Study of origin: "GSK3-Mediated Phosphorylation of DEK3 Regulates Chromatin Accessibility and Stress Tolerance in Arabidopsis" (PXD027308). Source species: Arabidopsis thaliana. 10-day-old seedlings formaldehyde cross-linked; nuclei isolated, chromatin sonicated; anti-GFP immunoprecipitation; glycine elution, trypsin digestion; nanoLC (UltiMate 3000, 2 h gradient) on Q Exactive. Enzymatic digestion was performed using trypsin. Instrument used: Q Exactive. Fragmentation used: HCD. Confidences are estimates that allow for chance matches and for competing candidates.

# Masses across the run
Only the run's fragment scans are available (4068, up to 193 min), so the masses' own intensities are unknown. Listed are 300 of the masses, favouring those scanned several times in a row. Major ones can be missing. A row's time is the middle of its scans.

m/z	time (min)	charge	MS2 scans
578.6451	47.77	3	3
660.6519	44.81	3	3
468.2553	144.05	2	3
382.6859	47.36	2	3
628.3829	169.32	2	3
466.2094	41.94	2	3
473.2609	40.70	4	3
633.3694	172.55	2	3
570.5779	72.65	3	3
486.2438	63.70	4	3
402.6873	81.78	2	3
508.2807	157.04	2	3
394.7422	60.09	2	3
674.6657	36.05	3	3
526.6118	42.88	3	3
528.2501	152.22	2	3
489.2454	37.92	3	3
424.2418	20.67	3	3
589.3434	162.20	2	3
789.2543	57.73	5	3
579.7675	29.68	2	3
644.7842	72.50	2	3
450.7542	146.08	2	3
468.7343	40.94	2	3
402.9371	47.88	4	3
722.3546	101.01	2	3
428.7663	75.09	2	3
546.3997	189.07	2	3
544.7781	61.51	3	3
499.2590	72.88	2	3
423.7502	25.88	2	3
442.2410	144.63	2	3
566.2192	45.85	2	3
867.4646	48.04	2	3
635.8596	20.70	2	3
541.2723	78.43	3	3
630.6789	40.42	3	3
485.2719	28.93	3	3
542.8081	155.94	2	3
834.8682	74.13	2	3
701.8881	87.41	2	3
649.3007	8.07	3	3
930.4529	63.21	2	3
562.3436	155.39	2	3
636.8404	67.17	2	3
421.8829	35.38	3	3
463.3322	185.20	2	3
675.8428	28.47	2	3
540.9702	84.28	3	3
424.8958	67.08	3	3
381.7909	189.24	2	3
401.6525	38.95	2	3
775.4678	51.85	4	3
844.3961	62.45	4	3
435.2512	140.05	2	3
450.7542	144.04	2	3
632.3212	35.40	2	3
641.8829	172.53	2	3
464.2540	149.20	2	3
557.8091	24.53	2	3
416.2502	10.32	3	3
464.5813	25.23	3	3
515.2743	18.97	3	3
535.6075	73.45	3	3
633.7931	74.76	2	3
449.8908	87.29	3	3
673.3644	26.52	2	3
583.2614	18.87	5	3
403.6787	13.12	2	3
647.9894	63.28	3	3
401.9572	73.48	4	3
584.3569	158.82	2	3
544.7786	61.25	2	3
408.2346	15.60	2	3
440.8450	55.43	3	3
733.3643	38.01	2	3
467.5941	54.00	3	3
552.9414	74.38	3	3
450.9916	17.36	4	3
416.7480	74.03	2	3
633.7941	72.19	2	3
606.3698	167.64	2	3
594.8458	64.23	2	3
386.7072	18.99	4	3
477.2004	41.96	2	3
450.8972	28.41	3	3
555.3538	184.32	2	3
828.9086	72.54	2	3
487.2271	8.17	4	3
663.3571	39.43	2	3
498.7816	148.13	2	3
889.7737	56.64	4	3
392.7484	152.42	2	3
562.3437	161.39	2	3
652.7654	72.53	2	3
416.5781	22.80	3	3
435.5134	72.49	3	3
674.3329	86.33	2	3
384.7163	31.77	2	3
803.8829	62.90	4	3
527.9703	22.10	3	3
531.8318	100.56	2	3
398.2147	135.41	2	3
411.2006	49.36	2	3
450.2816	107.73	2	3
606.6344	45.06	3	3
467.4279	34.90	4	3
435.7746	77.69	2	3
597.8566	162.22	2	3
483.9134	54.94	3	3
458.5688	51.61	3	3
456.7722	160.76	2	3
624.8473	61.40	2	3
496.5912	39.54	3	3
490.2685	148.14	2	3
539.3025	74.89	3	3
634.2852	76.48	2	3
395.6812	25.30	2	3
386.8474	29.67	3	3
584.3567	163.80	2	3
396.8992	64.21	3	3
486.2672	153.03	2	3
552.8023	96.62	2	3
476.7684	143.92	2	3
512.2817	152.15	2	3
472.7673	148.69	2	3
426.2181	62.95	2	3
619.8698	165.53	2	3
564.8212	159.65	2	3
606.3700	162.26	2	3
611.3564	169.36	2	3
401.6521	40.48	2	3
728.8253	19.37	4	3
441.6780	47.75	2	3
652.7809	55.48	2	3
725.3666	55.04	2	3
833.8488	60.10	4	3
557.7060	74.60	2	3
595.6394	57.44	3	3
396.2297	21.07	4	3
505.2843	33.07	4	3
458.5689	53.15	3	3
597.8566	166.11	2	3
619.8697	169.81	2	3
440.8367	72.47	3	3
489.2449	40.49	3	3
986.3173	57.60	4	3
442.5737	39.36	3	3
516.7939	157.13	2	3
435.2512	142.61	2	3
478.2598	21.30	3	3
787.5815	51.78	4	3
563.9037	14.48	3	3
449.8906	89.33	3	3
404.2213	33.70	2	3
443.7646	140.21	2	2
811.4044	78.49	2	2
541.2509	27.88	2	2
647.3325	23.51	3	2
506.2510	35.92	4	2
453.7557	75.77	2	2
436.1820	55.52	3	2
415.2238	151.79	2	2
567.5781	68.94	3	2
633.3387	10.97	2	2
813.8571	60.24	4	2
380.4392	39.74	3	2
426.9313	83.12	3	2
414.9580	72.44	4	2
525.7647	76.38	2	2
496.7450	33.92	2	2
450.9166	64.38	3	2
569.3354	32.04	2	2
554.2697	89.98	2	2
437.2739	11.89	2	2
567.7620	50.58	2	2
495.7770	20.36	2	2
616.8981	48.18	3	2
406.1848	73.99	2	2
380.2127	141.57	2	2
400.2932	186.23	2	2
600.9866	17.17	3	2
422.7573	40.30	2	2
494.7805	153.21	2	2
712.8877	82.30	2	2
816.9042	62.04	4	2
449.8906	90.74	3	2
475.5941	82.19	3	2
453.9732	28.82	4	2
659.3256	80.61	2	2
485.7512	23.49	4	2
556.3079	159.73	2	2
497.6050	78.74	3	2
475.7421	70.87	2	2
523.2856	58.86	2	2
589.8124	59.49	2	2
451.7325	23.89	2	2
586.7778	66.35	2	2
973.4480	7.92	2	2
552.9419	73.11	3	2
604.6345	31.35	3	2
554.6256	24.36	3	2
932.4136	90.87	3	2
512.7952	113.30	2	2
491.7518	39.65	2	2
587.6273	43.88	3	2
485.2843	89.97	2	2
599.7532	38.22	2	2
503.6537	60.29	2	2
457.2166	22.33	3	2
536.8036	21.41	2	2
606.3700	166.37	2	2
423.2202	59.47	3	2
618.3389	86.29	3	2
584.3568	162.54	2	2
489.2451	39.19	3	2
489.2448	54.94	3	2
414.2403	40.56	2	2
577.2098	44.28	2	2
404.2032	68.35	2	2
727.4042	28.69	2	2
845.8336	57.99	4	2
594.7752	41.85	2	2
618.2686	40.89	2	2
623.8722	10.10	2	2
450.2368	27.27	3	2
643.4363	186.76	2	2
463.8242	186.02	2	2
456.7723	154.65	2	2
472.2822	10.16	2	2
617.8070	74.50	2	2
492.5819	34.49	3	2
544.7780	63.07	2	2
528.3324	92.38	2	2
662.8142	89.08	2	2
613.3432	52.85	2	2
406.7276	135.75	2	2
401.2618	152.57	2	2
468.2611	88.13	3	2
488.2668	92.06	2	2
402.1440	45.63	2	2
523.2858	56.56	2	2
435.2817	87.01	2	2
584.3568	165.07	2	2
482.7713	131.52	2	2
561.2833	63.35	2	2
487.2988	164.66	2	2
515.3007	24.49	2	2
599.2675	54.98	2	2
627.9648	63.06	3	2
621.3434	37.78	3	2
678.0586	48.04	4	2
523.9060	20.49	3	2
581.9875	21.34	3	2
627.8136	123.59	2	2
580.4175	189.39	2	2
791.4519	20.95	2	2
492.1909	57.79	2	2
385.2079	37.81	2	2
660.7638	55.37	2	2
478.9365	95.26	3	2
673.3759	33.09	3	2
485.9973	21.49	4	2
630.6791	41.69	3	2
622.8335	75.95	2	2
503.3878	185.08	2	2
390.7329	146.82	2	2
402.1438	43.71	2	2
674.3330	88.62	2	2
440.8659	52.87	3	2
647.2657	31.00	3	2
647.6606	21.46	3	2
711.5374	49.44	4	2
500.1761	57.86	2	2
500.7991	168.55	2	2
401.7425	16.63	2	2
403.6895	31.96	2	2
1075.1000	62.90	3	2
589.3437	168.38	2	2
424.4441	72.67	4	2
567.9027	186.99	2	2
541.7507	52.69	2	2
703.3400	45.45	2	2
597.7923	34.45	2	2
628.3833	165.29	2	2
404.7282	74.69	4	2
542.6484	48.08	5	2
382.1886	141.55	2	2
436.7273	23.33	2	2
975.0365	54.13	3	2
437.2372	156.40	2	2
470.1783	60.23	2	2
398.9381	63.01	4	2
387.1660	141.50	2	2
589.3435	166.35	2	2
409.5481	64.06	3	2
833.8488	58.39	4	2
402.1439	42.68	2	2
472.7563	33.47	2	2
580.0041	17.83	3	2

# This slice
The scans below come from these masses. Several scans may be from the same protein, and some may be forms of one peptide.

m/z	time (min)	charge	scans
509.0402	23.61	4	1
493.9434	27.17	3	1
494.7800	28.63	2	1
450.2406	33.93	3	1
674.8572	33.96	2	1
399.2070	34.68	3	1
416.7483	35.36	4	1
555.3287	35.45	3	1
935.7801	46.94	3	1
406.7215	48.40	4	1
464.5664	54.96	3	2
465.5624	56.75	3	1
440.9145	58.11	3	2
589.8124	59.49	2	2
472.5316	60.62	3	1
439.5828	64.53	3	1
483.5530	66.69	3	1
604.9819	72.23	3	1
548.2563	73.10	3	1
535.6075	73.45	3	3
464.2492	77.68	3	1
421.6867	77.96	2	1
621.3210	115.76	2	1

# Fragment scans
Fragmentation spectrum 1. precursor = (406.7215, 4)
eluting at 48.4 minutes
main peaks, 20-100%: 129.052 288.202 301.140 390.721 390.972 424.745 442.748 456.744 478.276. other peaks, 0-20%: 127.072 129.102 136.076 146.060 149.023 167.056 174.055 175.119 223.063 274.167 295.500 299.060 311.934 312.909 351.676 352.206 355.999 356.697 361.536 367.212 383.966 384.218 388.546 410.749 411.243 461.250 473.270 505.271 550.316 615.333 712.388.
Likeliest peptide: M(+15.99)RQNRPIPHW(+3.99)IR - highly likely, 90%
From: Large ribosomal subunit protein eL39z/eL39x (RPL39A, P51424)
Identified fragments: [(175.119, "y1"), (288.202, "y2"), (478.276, "y3"), (615.333, "y4"), (712.388, "y5"), (356.697, "y5²⁺"), (351.676, "b5²⁺"), (456.744, "b7²⁺"), (505.271, "b8²⁺"), (461.250, "y3-NH3"), (390.721, "prec-CH4SO⁴⁺"), (390.972, "prec-CH4SO⁴⁺+i")]

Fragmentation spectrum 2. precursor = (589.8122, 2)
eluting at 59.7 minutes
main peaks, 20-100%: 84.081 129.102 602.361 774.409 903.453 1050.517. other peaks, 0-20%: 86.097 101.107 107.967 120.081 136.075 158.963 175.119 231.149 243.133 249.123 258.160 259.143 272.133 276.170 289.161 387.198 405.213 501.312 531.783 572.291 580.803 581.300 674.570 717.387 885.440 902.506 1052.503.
Likeliest peptide: KFEGDTLVNR - almost certain, 99%
From: Green fluorescent protein (GFP, P42212, Aequorea victoria)
Identified fragments: [(175.119, "y1"), (289.161, "y2"), (501.312, "y4"), (602.361, "y5"), (717.387, "y6"), (774.409, "y7"), (903.453, "y8"), (1050.517, "y9"), (276.170, "b2"), (405.213, "b3"), (272.133, "y2-NH3"), (885.440, "y8-H2O"), (258.160, "b2-H2O"), (259.143, "b2-NH3"), (387.198, "b3-H2O"), (101.107, "a1"), (580.803, "prec-H2O²⁺"), (581.300, "prec-NH3²⁺"), (84.081, "immonium K-NH3"), (86.097, "immonium L/I"), (120.081, "immonium F")]

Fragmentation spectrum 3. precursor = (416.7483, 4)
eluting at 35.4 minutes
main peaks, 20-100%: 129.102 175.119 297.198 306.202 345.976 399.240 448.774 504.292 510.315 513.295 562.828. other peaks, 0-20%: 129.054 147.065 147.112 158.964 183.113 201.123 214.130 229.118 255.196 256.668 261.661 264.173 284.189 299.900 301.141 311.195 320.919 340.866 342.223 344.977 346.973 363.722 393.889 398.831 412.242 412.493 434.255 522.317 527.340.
Likeliest peptide: GRKPTVEVAAQPVRR - almost certain, 99%
From: Putative DNA-binding protein At1g48610 (At1g48610, Q94AD1)
Identified fragments: [(175.119, "y1"), (527.340, "y4"), (264.173, "y4²⁺"), (363.722, "y6²⁺"), (399.240, "y7²⁺"), (448.774, "y8²⁺"), (513.295, "y9²⁺"), (562.828, "y10²⁺"), (214.130, "b2"), (342.223, "b3"), (434.255, "b8²⁺"), (510.315, "y4-NH3"), (504.292, "y9-H2O²⁺"), (522.317, "b5-H2O"), (261.661, "b5-H2O²⁺"), (311.195, "b6-H2O²⁺"), (412.493, "prec-NH3⁴⁺"), (183.113, "internal TV-H2O"), (201.123, "internal TV"), (229.118, "internal VE")]

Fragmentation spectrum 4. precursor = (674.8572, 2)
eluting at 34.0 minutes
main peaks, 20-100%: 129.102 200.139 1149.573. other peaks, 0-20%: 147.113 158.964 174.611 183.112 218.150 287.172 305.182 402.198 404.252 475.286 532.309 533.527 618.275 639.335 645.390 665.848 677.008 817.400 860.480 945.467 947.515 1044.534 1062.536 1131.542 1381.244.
Likeliest peptide: AKSDSSQIGAVSAK - almost certain, 99%
From: Putative DNA-binding protein At1g48610 (At1g48610, Q94AD1)
Identified fragments: [(147.113, "y1"), (218.150, "y2"), (305.182, "y3"), (404.252, "y4"), (475.286, "y5"), (532.309, "y6"), (645.390, "y7"), (860.480, "y9"), (947.515, "y10"), (1062.536, "y11"), (1149.573, "y12"), (639.335, "y13²⁺"), (200.139, "b2"), (287.172, "b3"), (402.198, "b4"), (817.400, "b8"), (945.467, "b10"), (1044.534, "b11"), (129.102, "y1-H2O"), (183.112, "b2-NH3"), (665.848, "prec-H2O²⁺")]

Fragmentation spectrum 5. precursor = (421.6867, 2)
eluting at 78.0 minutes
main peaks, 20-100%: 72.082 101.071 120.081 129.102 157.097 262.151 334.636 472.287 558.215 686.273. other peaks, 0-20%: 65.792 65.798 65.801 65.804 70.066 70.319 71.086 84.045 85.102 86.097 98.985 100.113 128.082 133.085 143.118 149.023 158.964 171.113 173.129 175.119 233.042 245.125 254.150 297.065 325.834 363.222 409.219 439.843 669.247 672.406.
Likeliest peptide: GVQC[+45.9877]FSR - highly likely, 90%
From: Green fluorescent protein (GFP, P42212, Aequorea victoria)
Identified fragments: [(175.119, "y1"), (262.151, "y2"), (409.219, "y3"), (558.215, "y4"), (686.273, "y5"), (157.097, "b2"), (245.125, "y2-NH3"), (669.247, "y5-NH3"), (334.636, "y5-H2O²⁺"), (129.102, "a2"), (72.082, "immonium V"), (84.045, "immonium Q-NH3"), (101.071, "immonium Q"), (120.081, "immonium F")]

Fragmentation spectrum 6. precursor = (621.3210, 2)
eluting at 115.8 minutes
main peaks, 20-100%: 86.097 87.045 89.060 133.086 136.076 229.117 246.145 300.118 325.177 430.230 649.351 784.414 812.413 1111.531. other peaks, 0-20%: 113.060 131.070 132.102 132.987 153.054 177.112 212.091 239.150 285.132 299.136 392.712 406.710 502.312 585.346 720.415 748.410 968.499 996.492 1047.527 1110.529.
Likeliest peptide: VRVFM(+15.99)YPSNI - almost certain, 99%
From: Large ribosomal subunit protein eL33w (RPL35AA, Q9LMK0) (or a close relative)
Identified fragments: [(132.102, "y1"), (246.145, "y2"), (430.230, "y4"), (502.312, "b4"), (649.351, "b5"), (325.177, "b5²⁺"), (812.413, "b6"), (406.710, "b6²⁺"), (996.492, "b8"), (1110.529, "b9"), (229.117, "y2-NH3"), (239.150, "b2-NH3"), (585.346, "b5-CH4SO"), (748.410, "b6-CH4SO"), (784.414, "a6"), (968.499, "a8"), (299.136, "internal PSN"), (86.097, "immonium L/I"), (136.076, "immonium Y")]

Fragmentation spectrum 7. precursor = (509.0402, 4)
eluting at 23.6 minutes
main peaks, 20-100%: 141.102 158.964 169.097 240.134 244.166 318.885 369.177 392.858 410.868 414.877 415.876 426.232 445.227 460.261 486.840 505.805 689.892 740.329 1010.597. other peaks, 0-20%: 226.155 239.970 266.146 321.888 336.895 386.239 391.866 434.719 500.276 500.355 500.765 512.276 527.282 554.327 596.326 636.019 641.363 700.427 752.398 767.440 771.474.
Likeliest peptide: KPAEKTPAAEPAAAAEKKPK - almost certain, 99%
From: Histone H2B.10 (At5g22880, Q9FFC0)
Identified fragments: [(244.166, "y2"), (500.355, "y4"), (700.427, "y6"), (771.474, "y7"), (386.239, "y7²⁺"), (1010.597, "y10"), (505.805, "y10²⁺"), (641.363, "y13²⁺"), (689.892, "y14²⁺"), (460.261, "y14³⁺"), (226.155, "b2"), (426.232, "b4"), (554.327, "b5"), (512.276, "b10²⁺"), (596.326, "b12²⁺"), (240.134, "internal PAA"), (369.177, "internal PAAE"), (527.282, "internal PAEKT")]

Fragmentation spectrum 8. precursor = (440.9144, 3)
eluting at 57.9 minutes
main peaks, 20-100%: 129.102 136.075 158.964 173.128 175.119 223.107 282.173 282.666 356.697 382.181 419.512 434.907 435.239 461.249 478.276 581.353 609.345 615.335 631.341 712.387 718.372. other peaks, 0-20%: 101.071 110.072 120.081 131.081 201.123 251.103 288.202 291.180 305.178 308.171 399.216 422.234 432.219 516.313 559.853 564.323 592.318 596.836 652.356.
Compared with scan 1, this peptide measures about 303.14 Da lighter. The peaks in common include scan 1's y1, y2, y3, y4, y5 and y5²⁺. Moved by the same mass, divided by the ion's charge: that scan's b7²⁺ to 305.178 (b5²⁺ here).
Likeliest peptide: QNRPIPHW(+3.99)IR - highly likely, 90%
From: Large ribosomal subunit protein eL39z/eL39x (RPL39A, P51424)
Identified fragments: [(175.119, "y1"), (288.202, "y2"), (478.276, "y3"), (615.335, "y4"), (308.171, "y4²⁺"), (712.387, "y5"), (356.697, "y5²⁺"), (596.836, "y9²⁺"), (609.345, "b5"), (305.178, "b5²⁺"), (422.234, "b7²⁺"), (461.249, "y3-NH3"), (382.181, "b3-NH3"), (592.318, "b5-NH3"), (101.071, "a1"), (581.353, "a5"), (434.907, "prec-H2O³⁺"), (435.239, "prec-NH3³⁺"), (110.072, "immonium H")]

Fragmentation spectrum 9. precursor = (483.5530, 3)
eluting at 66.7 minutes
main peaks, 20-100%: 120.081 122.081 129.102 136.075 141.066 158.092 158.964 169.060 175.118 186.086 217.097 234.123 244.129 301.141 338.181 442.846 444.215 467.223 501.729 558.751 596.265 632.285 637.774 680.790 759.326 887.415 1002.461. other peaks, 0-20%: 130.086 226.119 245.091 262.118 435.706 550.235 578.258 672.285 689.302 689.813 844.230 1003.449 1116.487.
Likeliest peptide: ANFNDKYEEYR - almost certain, 99%
From: Large ribosomal subunit protein eL8z (RPL7AA, P49692) (or a close relative)
Identified fragments: [(175.118, "y1"), (338.181, "y2"), (467.223, "y3"), (596.265, "y4"), (759.326, "y5"), (887.415, "y6"), (444.215, "y6²⁺"), (1002.461, "y7"), (501.729, "y7²⁺"), (1116.487, "y8"), (558.751, "y8²⁺"), (632.285, "y9²⁺"), (689.302, "y10²⁺"), (186.086, "b2"), (637.774, "b10²⁺"), (578.258, "y4-H2O"), (435.706, "y6-NH3²⁺"), (550.235, "y8-NH3²⁺"), (680.790, "y10-NH3²⁺"), (169.060, "b2-NH3"), (158.092, "a2"), (234.123, "internal NF-CO"), (244.129, "internal DK"), (262.118, "internal NF"), (120.081, "immonium F"), (136.075, "immonium Y")]

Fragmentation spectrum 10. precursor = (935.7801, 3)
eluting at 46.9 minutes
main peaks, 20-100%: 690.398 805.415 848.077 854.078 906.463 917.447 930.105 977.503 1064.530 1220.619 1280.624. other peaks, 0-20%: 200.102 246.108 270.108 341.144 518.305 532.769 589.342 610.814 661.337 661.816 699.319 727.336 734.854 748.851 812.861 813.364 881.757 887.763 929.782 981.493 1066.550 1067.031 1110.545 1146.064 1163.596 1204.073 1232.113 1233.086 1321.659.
Likeliest peptide: SGTPGDASGNKPQTDATGVSATDTASQKR - almost certain, 99%
From: Putative DNA-binding protein At1g48610 (At1g48610, Q94AD1)
Identified fragments: [(518.305, "y4"), (589.342, "y5"), (805.415, "y7"), (906.463, "y8"), (977.503, "y9"), (1064.530, "y10"), (532.769, "y10²⁺"), (1163.596, "y11"), (1220.619, "y12"), (610.814, "y12²⁺"), (1321.659, "y13"), (661.337, "y13²⁺"), (917.447, "y18²⁺"), (981.493, "y19²⁺"), (1067.031, "y21²⁺"), (1110.545, "y22²⁺"), (1146.064, "y23²⁺"), (1280.624, "y26²⁺"), (854.078, "y26³⁺"), (887.763, "y27³⁺"), (246.108, "b3"), (812.861, "b18-H2O²⁺"), (813.364, "b18-NH3²⁺"), (929.782, "prec-H2O³⁺"), (930.105, "prec-NH3³⁺"), (270.108, "internal PGD"), (341.144, "internal PGDA")]

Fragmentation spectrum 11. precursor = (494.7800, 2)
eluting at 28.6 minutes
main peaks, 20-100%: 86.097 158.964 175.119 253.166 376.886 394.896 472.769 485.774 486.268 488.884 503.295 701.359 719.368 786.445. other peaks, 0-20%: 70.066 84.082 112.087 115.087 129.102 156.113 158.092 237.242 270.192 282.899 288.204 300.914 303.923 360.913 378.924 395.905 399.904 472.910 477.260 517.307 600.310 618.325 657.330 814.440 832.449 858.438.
Likeliest peptide: LRTDNTIR - almost certain, 99%
From: Large ribosomal subunit protein eL39z/eL39x (RPL39A, P51424)
Identified fragments: [(175.119, "y1"), (288.204, "y2"), (503.295, "y4"), (618.325, "y5"), (719.368, "y6"), (270.192, "b2"), (486.268, "b4"), (600.310, "b5"), (701.359, "b6"), (814.440, "b7"), (158.092, "y1-NH3"), (858.438, "y7-NH3"), (253.166, "b2-NH3"), (786.445, "a7"), (485.774, "prec-H2O²⁺"), (86.097, "immonium L/I"), (112.087, "immonium R-NH3")]

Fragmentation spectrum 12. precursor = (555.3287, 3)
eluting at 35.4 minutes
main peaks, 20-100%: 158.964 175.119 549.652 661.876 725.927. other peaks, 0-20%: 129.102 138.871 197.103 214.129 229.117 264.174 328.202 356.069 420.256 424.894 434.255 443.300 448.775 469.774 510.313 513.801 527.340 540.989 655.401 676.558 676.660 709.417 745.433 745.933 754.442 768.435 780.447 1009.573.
The same neutral mass as scan 3, in a different charge state and at about the same time. Shared peaks include scan 3's b2, b8²⁺, y1, y4, y4²⁺ and y8²⁺.
Likeliest peptide: GRKPTVEVAAQPVRR - almost certain, 99%
From: Putative DNA-binding protein At1g48610 (At1g48610, Q94AD1)
Identified fragments: [(175.119, "y1"), (527.340, "y4"), (264.174, "y4²⁺"), (655.401, "y5"), (328.202, "y5²⁺"), (448.775, "y8²⁺"), (661.876, "y12²⁺"), (725.927, "y13²⁺"), (214.129, "b2"), (768.435, "b7"), (434.255, "b8²⁺"), (469.774, "b9²⁺"), (1009.573, "b10"), (745.433, "b14²⁺"), (510.313, "y4-NH3"), (709.417, "y6-NH3"), (780.447, "y7-NH3"), (197.103, "b2-NH3"), (549.652, "prec-NH3³⁺"), (229.117, "internal VE"), (745.933, "b14²⁺+i")]

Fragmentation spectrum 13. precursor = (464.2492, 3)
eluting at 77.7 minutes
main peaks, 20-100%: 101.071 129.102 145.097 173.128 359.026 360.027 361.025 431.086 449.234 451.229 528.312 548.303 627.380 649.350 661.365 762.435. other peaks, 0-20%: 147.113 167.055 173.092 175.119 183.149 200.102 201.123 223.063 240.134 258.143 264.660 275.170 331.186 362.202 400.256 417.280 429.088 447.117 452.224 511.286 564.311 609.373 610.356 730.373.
Likeliest peptide: TAEKVSNPLFER - highly likely, 90%
From: Large ribosomal subunit protein eL8z (RPL7AA, P49692)
Identified fragments: [(175.119, "y1"), (451.229, "y3"), (564.311, "y4"), (661.365, "y5"), (331.186, "y5²⁺"), (173.092, "b2"), (730.373, "b7"), (511.286, "b5-H2O"), (145.097, "a2")]
Probably mixed in: KSIAQVLTVSSQK [z=3] - y1 147.113, y2 275.170, y3 362.202, b4 400.256, y4 449.234, b5 528.312, y5 548.303, b6 627.380, y6 649.350, y7 762.435

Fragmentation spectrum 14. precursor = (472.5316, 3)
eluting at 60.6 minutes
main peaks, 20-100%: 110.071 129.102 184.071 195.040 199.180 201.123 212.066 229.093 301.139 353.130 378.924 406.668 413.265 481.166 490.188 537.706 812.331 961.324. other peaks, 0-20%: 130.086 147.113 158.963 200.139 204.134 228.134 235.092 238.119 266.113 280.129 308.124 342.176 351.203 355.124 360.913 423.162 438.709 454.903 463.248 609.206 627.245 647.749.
Likeliest peptide: NNLIC[+45.9877]GQHHC[+45.9877]GK - highly likely, 90%
From: Large ribosomal subunit protein uL2cz/uL2cy (rpl2-A, P56791)
Identified fragments: [(147.113, "y1"), (204.134, "y2"), (353.130, "y3"), (490.188, "y4"), (627.245, "y5"), (812.331, "y7"), (406.668, "y7²⁺"), (961.324, "y8"), (481.166, "y8²⁺"), (537.706, "y9²⁺"), (229.093, "b2"), (342.176, "b3"), (129.102, "y1-H2O"), (130.086, "y1-NH3"), (212.066, "b2-NH3"), (200.139, "internal NL-CO"), (228.134, "internal NL"), (110.071, "immonium H")]

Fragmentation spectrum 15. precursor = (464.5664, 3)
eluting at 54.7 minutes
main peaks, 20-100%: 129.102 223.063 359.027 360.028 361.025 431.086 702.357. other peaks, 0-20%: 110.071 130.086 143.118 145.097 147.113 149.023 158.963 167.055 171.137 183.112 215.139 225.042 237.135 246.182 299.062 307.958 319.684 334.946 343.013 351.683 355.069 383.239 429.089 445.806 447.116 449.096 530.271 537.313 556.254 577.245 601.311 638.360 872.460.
Likeliest peptide: C[+45.9877]KELGITAM[+15.9949]HVK - highly likely, 90%
From: Small ribosomal subunit protein uS11z (RPS14A, Q9SIH0) (or a close relative)
Identified fragments: [(147.113, "y1"), (246.182, "y2"), (383.239, "y3"), (530.271, "y4"), (601.311, "y5"), (702.357, "y6"), (351.683, "y6²⁺"), (872.460, "y8"), (577.245, "b5"), (129.102, "y1-H2O"), (130.086, "y1-NH3"), (537.313, "y5-CH4SO"), (638.360, "y6-CH4SO"), (319.684, "y6-CH4SO²⁺"), (110.071, "immonium H")]

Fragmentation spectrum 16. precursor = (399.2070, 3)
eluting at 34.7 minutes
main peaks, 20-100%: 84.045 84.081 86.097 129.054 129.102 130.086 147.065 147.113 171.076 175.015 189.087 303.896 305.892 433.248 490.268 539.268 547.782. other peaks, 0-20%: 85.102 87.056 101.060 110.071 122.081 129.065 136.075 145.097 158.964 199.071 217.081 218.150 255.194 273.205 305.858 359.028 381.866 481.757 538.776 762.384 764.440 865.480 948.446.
Likeliest peptide: TDNTIRYNAK - almost certain, 99%
From: Large ribosomal subunit protein eL39z/eL39x (RPL39A, P51424)
Identified fragments: [(147.113, "y1"), (218.150, "y2"), (764.440, "y6"), (865.480, "y7"), (433.248, "y7²⁺"), (490.268, "y8²⁺"), (547.782, "y9²⁺"), (217.081, "b2"), (129.102, "y1-H2O"), (130.086, "y1-NH3"), (481.757, "y8-NH3²⁺"), (538.776, "y9-H2O²⁺"), (539.268, "y9-NH3²⁺"), (199.071, "b2-H2O"), (189.087, "a2"), (84.081, "immonium K-NH3"), (86.097, "immonium L/I"), (87.056, "immonium N"), (136.075, "immonium Y")]

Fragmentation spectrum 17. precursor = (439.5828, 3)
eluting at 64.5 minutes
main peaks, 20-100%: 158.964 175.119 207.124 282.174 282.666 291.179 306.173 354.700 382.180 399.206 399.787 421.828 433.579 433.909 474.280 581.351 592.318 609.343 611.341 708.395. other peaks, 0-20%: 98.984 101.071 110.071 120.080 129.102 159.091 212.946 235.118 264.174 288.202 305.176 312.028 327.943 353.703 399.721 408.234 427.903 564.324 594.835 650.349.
Against scan 8, this peptide measures about 3.99 Da lighter. Recurring here: that scan's b5, b5²⁺, y1 and y2. Shifted by that mass, divided by the ion's charge: scan 8's y3 to 474.280, y4 to 611.341, y4²⁺ to 306.173, y5 to 708.395, y5²⁺ to 354.700.
Likeliest peptide: QNRPIPHWIR - almost certain, 99%
From: Large ribosomal subunit protein eL39z/eL39x (RPL39A, P51424)
Identified fragments: [(175.119, "y1"), (288.202, "y2"), (474.280, "y3"), (611.341, "y4"), (306.173, "y4²⁺"), (708.395, "y5"), (354.700, "y5²⁺"), (594.835, "y9²⁺"), (399.206, "b3"), (609.343, "b5"), (305.176, "b5²⁺"), (353.703, "b6²⁺"), (382.180, "b3-NH3"), (592.318, "b5-NH3"), (101.071, "a1"), (581.351, "a5"), (433.579, "prec-H2O³⁺"), (433.909, "prec-NH3³⁺"), (207.124, "internal PH-CO"), (235.118, "internal PH"), (110.071, "immonium H"), (159.091, "immonium W")]

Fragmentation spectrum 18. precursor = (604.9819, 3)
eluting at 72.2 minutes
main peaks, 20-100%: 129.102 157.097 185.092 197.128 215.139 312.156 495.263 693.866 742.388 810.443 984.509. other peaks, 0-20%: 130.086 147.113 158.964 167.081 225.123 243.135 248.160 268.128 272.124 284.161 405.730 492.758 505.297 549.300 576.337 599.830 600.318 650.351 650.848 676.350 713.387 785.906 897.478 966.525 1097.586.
Likeliest peptide: EISPSTTLSSPHAASVTK - almost certain, 99%
From: PWWP domain-containing protein 2 (PDP2, Q9SF36)
Identified fragments: [(147.113, "y1"), (248.160, "y2"), (505.297, "y5"), (576.337, "y6"), (713.387, "y7"), (810.443, "y8"), (405.730, "y8²⁺"), (897.478, "y9"), (984.509, "y10"), (492.758, "y10²⁺"), (1097.586, "y11"), (549.300, "y11²⁺"), (599.830, "y12²⁺"), (650.351, "y13²⁺"), (693.866, "y14²⁺"), (742.388, "y15²⁺"), (495.263, "y15³⁺"), (785.906, "y16²⁺"), (243.135, "b2"), (129.102, "y1-H2O"), (130.086, "y1-NH3"), (225.123, "b2-H2O"), (312.156, "b3-H2O"), (215.139, "a2"), (157.097, "internal SP-CO"), (167.081, "internal SP-H2O"), (185.092, "internal SP"), (272.124, "internal SPS")]

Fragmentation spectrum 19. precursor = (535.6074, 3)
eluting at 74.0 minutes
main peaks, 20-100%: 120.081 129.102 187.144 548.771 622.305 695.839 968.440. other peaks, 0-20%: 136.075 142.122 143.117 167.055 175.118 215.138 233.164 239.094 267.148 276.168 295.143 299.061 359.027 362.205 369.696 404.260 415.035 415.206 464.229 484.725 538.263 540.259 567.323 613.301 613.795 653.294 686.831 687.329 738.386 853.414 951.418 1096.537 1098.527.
Likeliest peptide: TIFFKDDGNYKTR - almost certain, 99%
From: Green fluorescent protein (GFP, P42212, Aequorea victoria)
Identified fragments: [(175.118, "y1"), (276.168, "y2"), (404.260, "y3"), (567.323, "y4"), (738.386, "y6"), (369.696, "y6²⁺"), (853.414, "y7"), (968.440, "y8"), (484.725, "y8²⁺"), (1096.537, "y9"), (548.771, "y9²⁺"), (622.305, "y10²⁺"), (415.206, "y10³⁺"), (695.839, "y11²⁺"), (464.229, "y11³⁺"), (215.138, "b2"), (362.205, "b3"), (951.418, "y8-NH3"), (540.259, "y9-NH3²⁺"), (613.301, "y10-H2O²⁺"), (613.795, "y10-NH3²⁺"), (686.831, "y11-H2O²⁺"), (687.329, "y11-NH3²⁺"), (187.144, "a2"), (267.148, "internal FF-CO"), (295.143, "internal FF"), (538.263, "internal FFKD"), (120.081, "immonium F"), (136.075, "immonium Y")]

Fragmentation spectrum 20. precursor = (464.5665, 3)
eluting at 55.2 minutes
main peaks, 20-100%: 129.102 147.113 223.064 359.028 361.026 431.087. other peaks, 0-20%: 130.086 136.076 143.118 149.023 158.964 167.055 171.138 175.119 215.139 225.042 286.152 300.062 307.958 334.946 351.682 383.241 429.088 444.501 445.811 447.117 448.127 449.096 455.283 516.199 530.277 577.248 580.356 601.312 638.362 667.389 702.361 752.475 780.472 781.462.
Same precursor as scan 15. Shared peaks include scan 15's b5, y1, y3, y4, y5, y6 and y6²⁺.
Likeliest peptide: C[+45.9877]KELGITAM[+15.9949]HVK - highly likely, 90%
From: Small ribosomal subunit protein uS11z (RPS14A, Q9SIH0) (or a close relative)
Identified fragments: [(147.113, "y1"), (383.241, "y3"), (530.277, "y4"), (601.312, "y5"), (702.361, "y6"), (351.682, "y6²⁺"), (577.248, "b5"), (129.102, "y1-H2O"), (130.086, "y1-NH3"), (638.362, "y6-CH4SO")]

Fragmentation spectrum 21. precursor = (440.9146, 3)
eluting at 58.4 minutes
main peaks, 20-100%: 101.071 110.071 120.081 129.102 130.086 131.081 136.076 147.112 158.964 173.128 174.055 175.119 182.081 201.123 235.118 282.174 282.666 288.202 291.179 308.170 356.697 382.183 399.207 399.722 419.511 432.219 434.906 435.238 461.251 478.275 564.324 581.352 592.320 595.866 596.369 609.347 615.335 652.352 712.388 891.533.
Same precursor as scan 8. The peaks in common include that scan's b5, y1, y2, y3, y4, y4²⁺, y5 and y5²⁺.
Likeliest peptide: QNRPIPHW(+3.99)IR - highly likely, 90%
From: Large ribosomal subunit protein eL39z/eL39x (RPL39A, P51424)
Identified fragments: [(175.119, "y1"), (288.202, "y2"), (478.275, "y3"), (615.335, "y4"), (308.170, "y4²⁺"), (712.388, "y5"), (356.697, "y5²⁺"), (399.207, "b3"), (609.347, "b5"), (461.251, "y3-NH3"), (382.183, "b3-NH3"), (592.320, "b5-NH3"), (101.071, "a1"), (581.352, "a5"), (434.906, "prec-H2O³⁺"), (435.238, "prec-NH3³⁺"), (235.118, "internal PH"), (110.071, "immonium H")]

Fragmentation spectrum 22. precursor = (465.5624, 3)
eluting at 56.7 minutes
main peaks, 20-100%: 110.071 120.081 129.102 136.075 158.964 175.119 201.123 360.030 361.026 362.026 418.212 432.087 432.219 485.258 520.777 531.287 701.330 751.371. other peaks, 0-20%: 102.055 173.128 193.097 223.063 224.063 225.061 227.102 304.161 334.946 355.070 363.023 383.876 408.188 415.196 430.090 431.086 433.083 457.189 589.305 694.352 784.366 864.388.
Likeliest peptide: KSAMPEGYVQER - almost certain, 99%
From: Green fluorescent protein (GFP, P42212, Aequorea victoria)
Identified fragments: [(175.119, "y1"), (304.161, "y2"), (432.219, "y3"), (531.287, "y4"), (694.352, "y5"), (751.371, "y6"), (418.212, "b4"), (701.330, "b7"), (864.388, "b8"), (415.196, "y3-NH3"), (227.102, "internal PE"), (102.055, "immonium E"), (136.075, "immonium Y")]

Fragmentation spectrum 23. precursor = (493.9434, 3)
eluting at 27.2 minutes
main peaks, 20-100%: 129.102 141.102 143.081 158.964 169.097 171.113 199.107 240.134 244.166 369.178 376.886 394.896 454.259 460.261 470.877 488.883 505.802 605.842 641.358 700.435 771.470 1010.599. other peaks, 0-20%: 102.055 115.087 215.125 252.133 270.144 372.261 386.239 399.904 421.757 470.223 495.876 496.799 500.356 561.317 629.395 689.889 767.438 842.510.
Against scan 7, the neutral mass is about 553.32 Da lighter. The peaks in common include scan 7's y6, y7, y7²⁺, y10, y10²⁺, y13²⁺, y14²⁺ and y14³⁺.
Likeliest peptide: TPAAEPAAAAEKKPK - almost certain, 99%
From: Histone H2B.10 (At5g22880, Q9FFC0)
Identified fragments: [(244.166, "y2"), (372.261, "y3"), (500.356, "y4"), (629.395, "y5"), (700.435, "y6"), (771.470, "y7"), (386.239, "y7²⁺"), (842.510, "y8"), (421.757, "y8²⁺"), (1010.599, "y10"), (505.802, "y10²⁺"), (605.842, "y12²⁺"), (641.358, "y13²⁺"), (689.889, "y14²⁺"), (460.261, "y14³⁺"), (199.107, "b2"), (270.144, "b3"), (470.223, "b5"), (129.102, "y1-H2O"), (496.799, "y10-H2O²⁺"), (561.317, "y11-H2O²⁺"), (252.133, "b3-H2O"), (171.113, "a2"), (115.087, "internal AA-CO"), (141.102, "internal PA-CO"), (143.081, "internal AA"), (169.097, "internal PA"), (240.134, "internal PAA"), (369.178, "internal PAAE"), (102.055, "immonium E")]

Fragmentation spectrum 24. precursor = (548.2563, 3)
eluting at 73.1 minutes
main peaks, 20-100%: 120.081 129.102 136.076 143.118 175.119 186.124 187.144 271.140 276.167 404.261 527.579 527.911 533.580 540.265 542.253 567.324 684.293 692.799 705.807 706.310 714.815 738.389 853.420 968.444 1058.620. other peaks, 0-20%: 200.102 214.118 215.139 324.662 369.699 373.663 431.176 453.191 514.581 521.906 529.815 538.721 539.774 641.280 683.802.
Compared with scan 19, the neutral mass is about 37.95 Da heavier. Recurring here: that scan's b2, y1, y2, y3, y4, y6, y6²⁺ and y7. Moved by the same mass, divided by the ion's charge: that scan's y10²⁺ to 641.280, y11²⁺ to 714.815.
Likeliest peptide: TIFFKDDGNYKTR plus a calcium ion in place of two protons (+37.947 Da), site not determined - highly likely, 90%
From: Green fluorescent protein (GFP, P42212, Aequorea victoria)
Identified fragments: [(175.119, "y1"), (276.167, "y2"), (404.261, "y3"), (567.324, "y4"), (738.389, "y6"), (369.699, "y6²⁺"), (853.420, "y7"), (641.280, "y10²⁺"), (714.815, "y11²⁺"), (215.139, "b2"), (453.191, "b7²⁺"), (538.721, "b9²⁺"), (705.807, "y11-H2O²⁺"), (187.144, "a2"), (542.253, "prec-H2O³⁺"), (120.081, "immonium F"), (136.076, "immonium Y"), (706.310, "y11-H2O²⁺+i")]

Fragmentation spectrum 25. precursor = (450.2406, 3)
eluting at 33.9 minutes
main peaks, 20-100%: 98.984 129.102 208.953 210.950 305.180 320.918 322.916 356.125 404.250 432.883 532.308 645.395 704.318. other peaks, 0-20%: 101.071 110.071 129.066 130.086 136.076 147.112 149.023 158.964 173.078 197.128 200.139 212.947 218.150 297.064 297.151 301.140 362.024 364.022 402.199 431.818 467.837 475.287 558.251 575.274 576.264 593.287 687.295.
Same neutral mass as scan 4, in a different charge state and at about the same time. Recurring here: scan 4's b4, y1, y2, y3, y4, y5, y6 and y7.
Likeliest peptide: AKSDSSQIGAVSAK - almost certain, 99%
From: Putative DNA-binding protein At1g48610 (At1g48610, Q94AD1)
Identified fragments: [(147.112, "y1"), (218.150, "y2"), (305.180, "y3"), (404.250, "y4"), (475.287, "y5"), (532.308, "y6"), (645.395, "y7"), (200.139, "b2"), (402.199, "b4"), (576.264, "b6"), (704.318, "b7"), (129.102, "y1-H2O"), (130.086, "y1-NH3"), (558.251, "b6-H2O"), (687.295, "b7-NH3"), (593.287, "b13-NH3²⁺"), (101.071, "immonium Q")]

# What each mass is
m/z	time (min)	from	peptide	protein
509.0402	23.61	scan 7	KPAEKTPAAEPAAAAEKKPK	At5g22880
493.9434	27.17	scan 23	TPAAEPAAAAEKKPK	At5g22880
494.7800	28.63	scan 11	LRTDNTIR	RPL39A
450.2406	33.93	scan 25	AKSDSSQIGAVSAK	At1g48610
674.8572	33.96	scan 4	AKSDSSQIGAVSAK	At1g48610
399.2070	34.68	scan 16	TDNTIRYNAK	RPL39A
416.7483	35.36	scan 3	GRKPTVEVAAQPVRR	At1g48610
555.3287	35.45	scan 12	GRKPTVEVAAQPVRR	At1g48610
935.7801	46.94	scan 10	SGTPGDASGNKPQTDATGVSATDTASQKR	At1g48610
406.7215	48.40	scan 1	M(+15.99)RQNRPIPHW(+3.99)IR	RPL39A
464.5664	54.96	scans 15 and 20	C[+45.9877]KELGITAM[+15.9949]HVK	RPS14A (or a close relative)
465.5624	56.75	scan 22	KSAMPEGYVQER	GFP
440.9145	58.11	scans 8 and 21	QNRPIPHW(+3.99)IR	RPL39A
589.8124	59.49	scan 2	KFEGDTLVNR	GFP
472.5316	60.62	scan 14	NNLIC[+45.9877]GQHHC[+45.9877]GK	rpl2-A
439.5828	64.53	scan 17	QNRPIPHWIR	RPL39A
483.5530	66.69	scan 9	ANFNDKYEEYR	RPL7AA (or a close relative)
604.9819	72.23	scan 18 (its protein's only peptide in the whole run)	EISPSTTLSSPHAASVTK	PDP2 (rests on one peptide)
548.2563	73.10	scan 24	TIFFKDDGNYKTR with a calcium ion in place of two protons (+37.947 Da) (unlocalised)	GFP
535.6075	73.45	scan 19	TIFFKDDGNYKTR	GFP
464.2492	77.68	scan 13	TAEKVSNPLFER	RPL7AA
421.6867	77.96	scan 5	GVQC[+45.9877]FSR	GFP
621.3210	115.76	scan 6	VRVFM(+15.99)YPSNI	RPL35AA (or a close relative)

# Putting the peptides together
- Scans 1, 8, 11, 16, 17 and 21: 4 peptides of Large ribosomal subunit protein eL39z/eL39x (RPL39A, P51424). These scans cover residues 17-40 of its 51 residues.
- Scans 2, 5, 19, 22 and 24: 4 peptides of Green fluorescent protein (GFP, P42212, Aequorea victoria). These scans cover residues 67-73, 85-109 and 113-122 of its 238 residues.
- Scans 3, 4, 10, 12 and 25: 3 peptides of Putative DNA-binding protein At1g48610 (At1g48610, Q94AD1). These scans cover residues 18-46, 54-67 and 146-160 of its 212 residues.
- Scans 7 and 23: 2 peptides of Histone H2B.10 (At5g22880, Q9FFC0). These scans cover residues 12-31 of its 145 residues.
- Scans 9 and 13: 2 peptides of Large ribosomal subunit protein eL8z (RPL7AA, P49692). These scans cover residues 15-26 and 215-225 of its 257 residues. 1 of the peptides could also come from a close relative.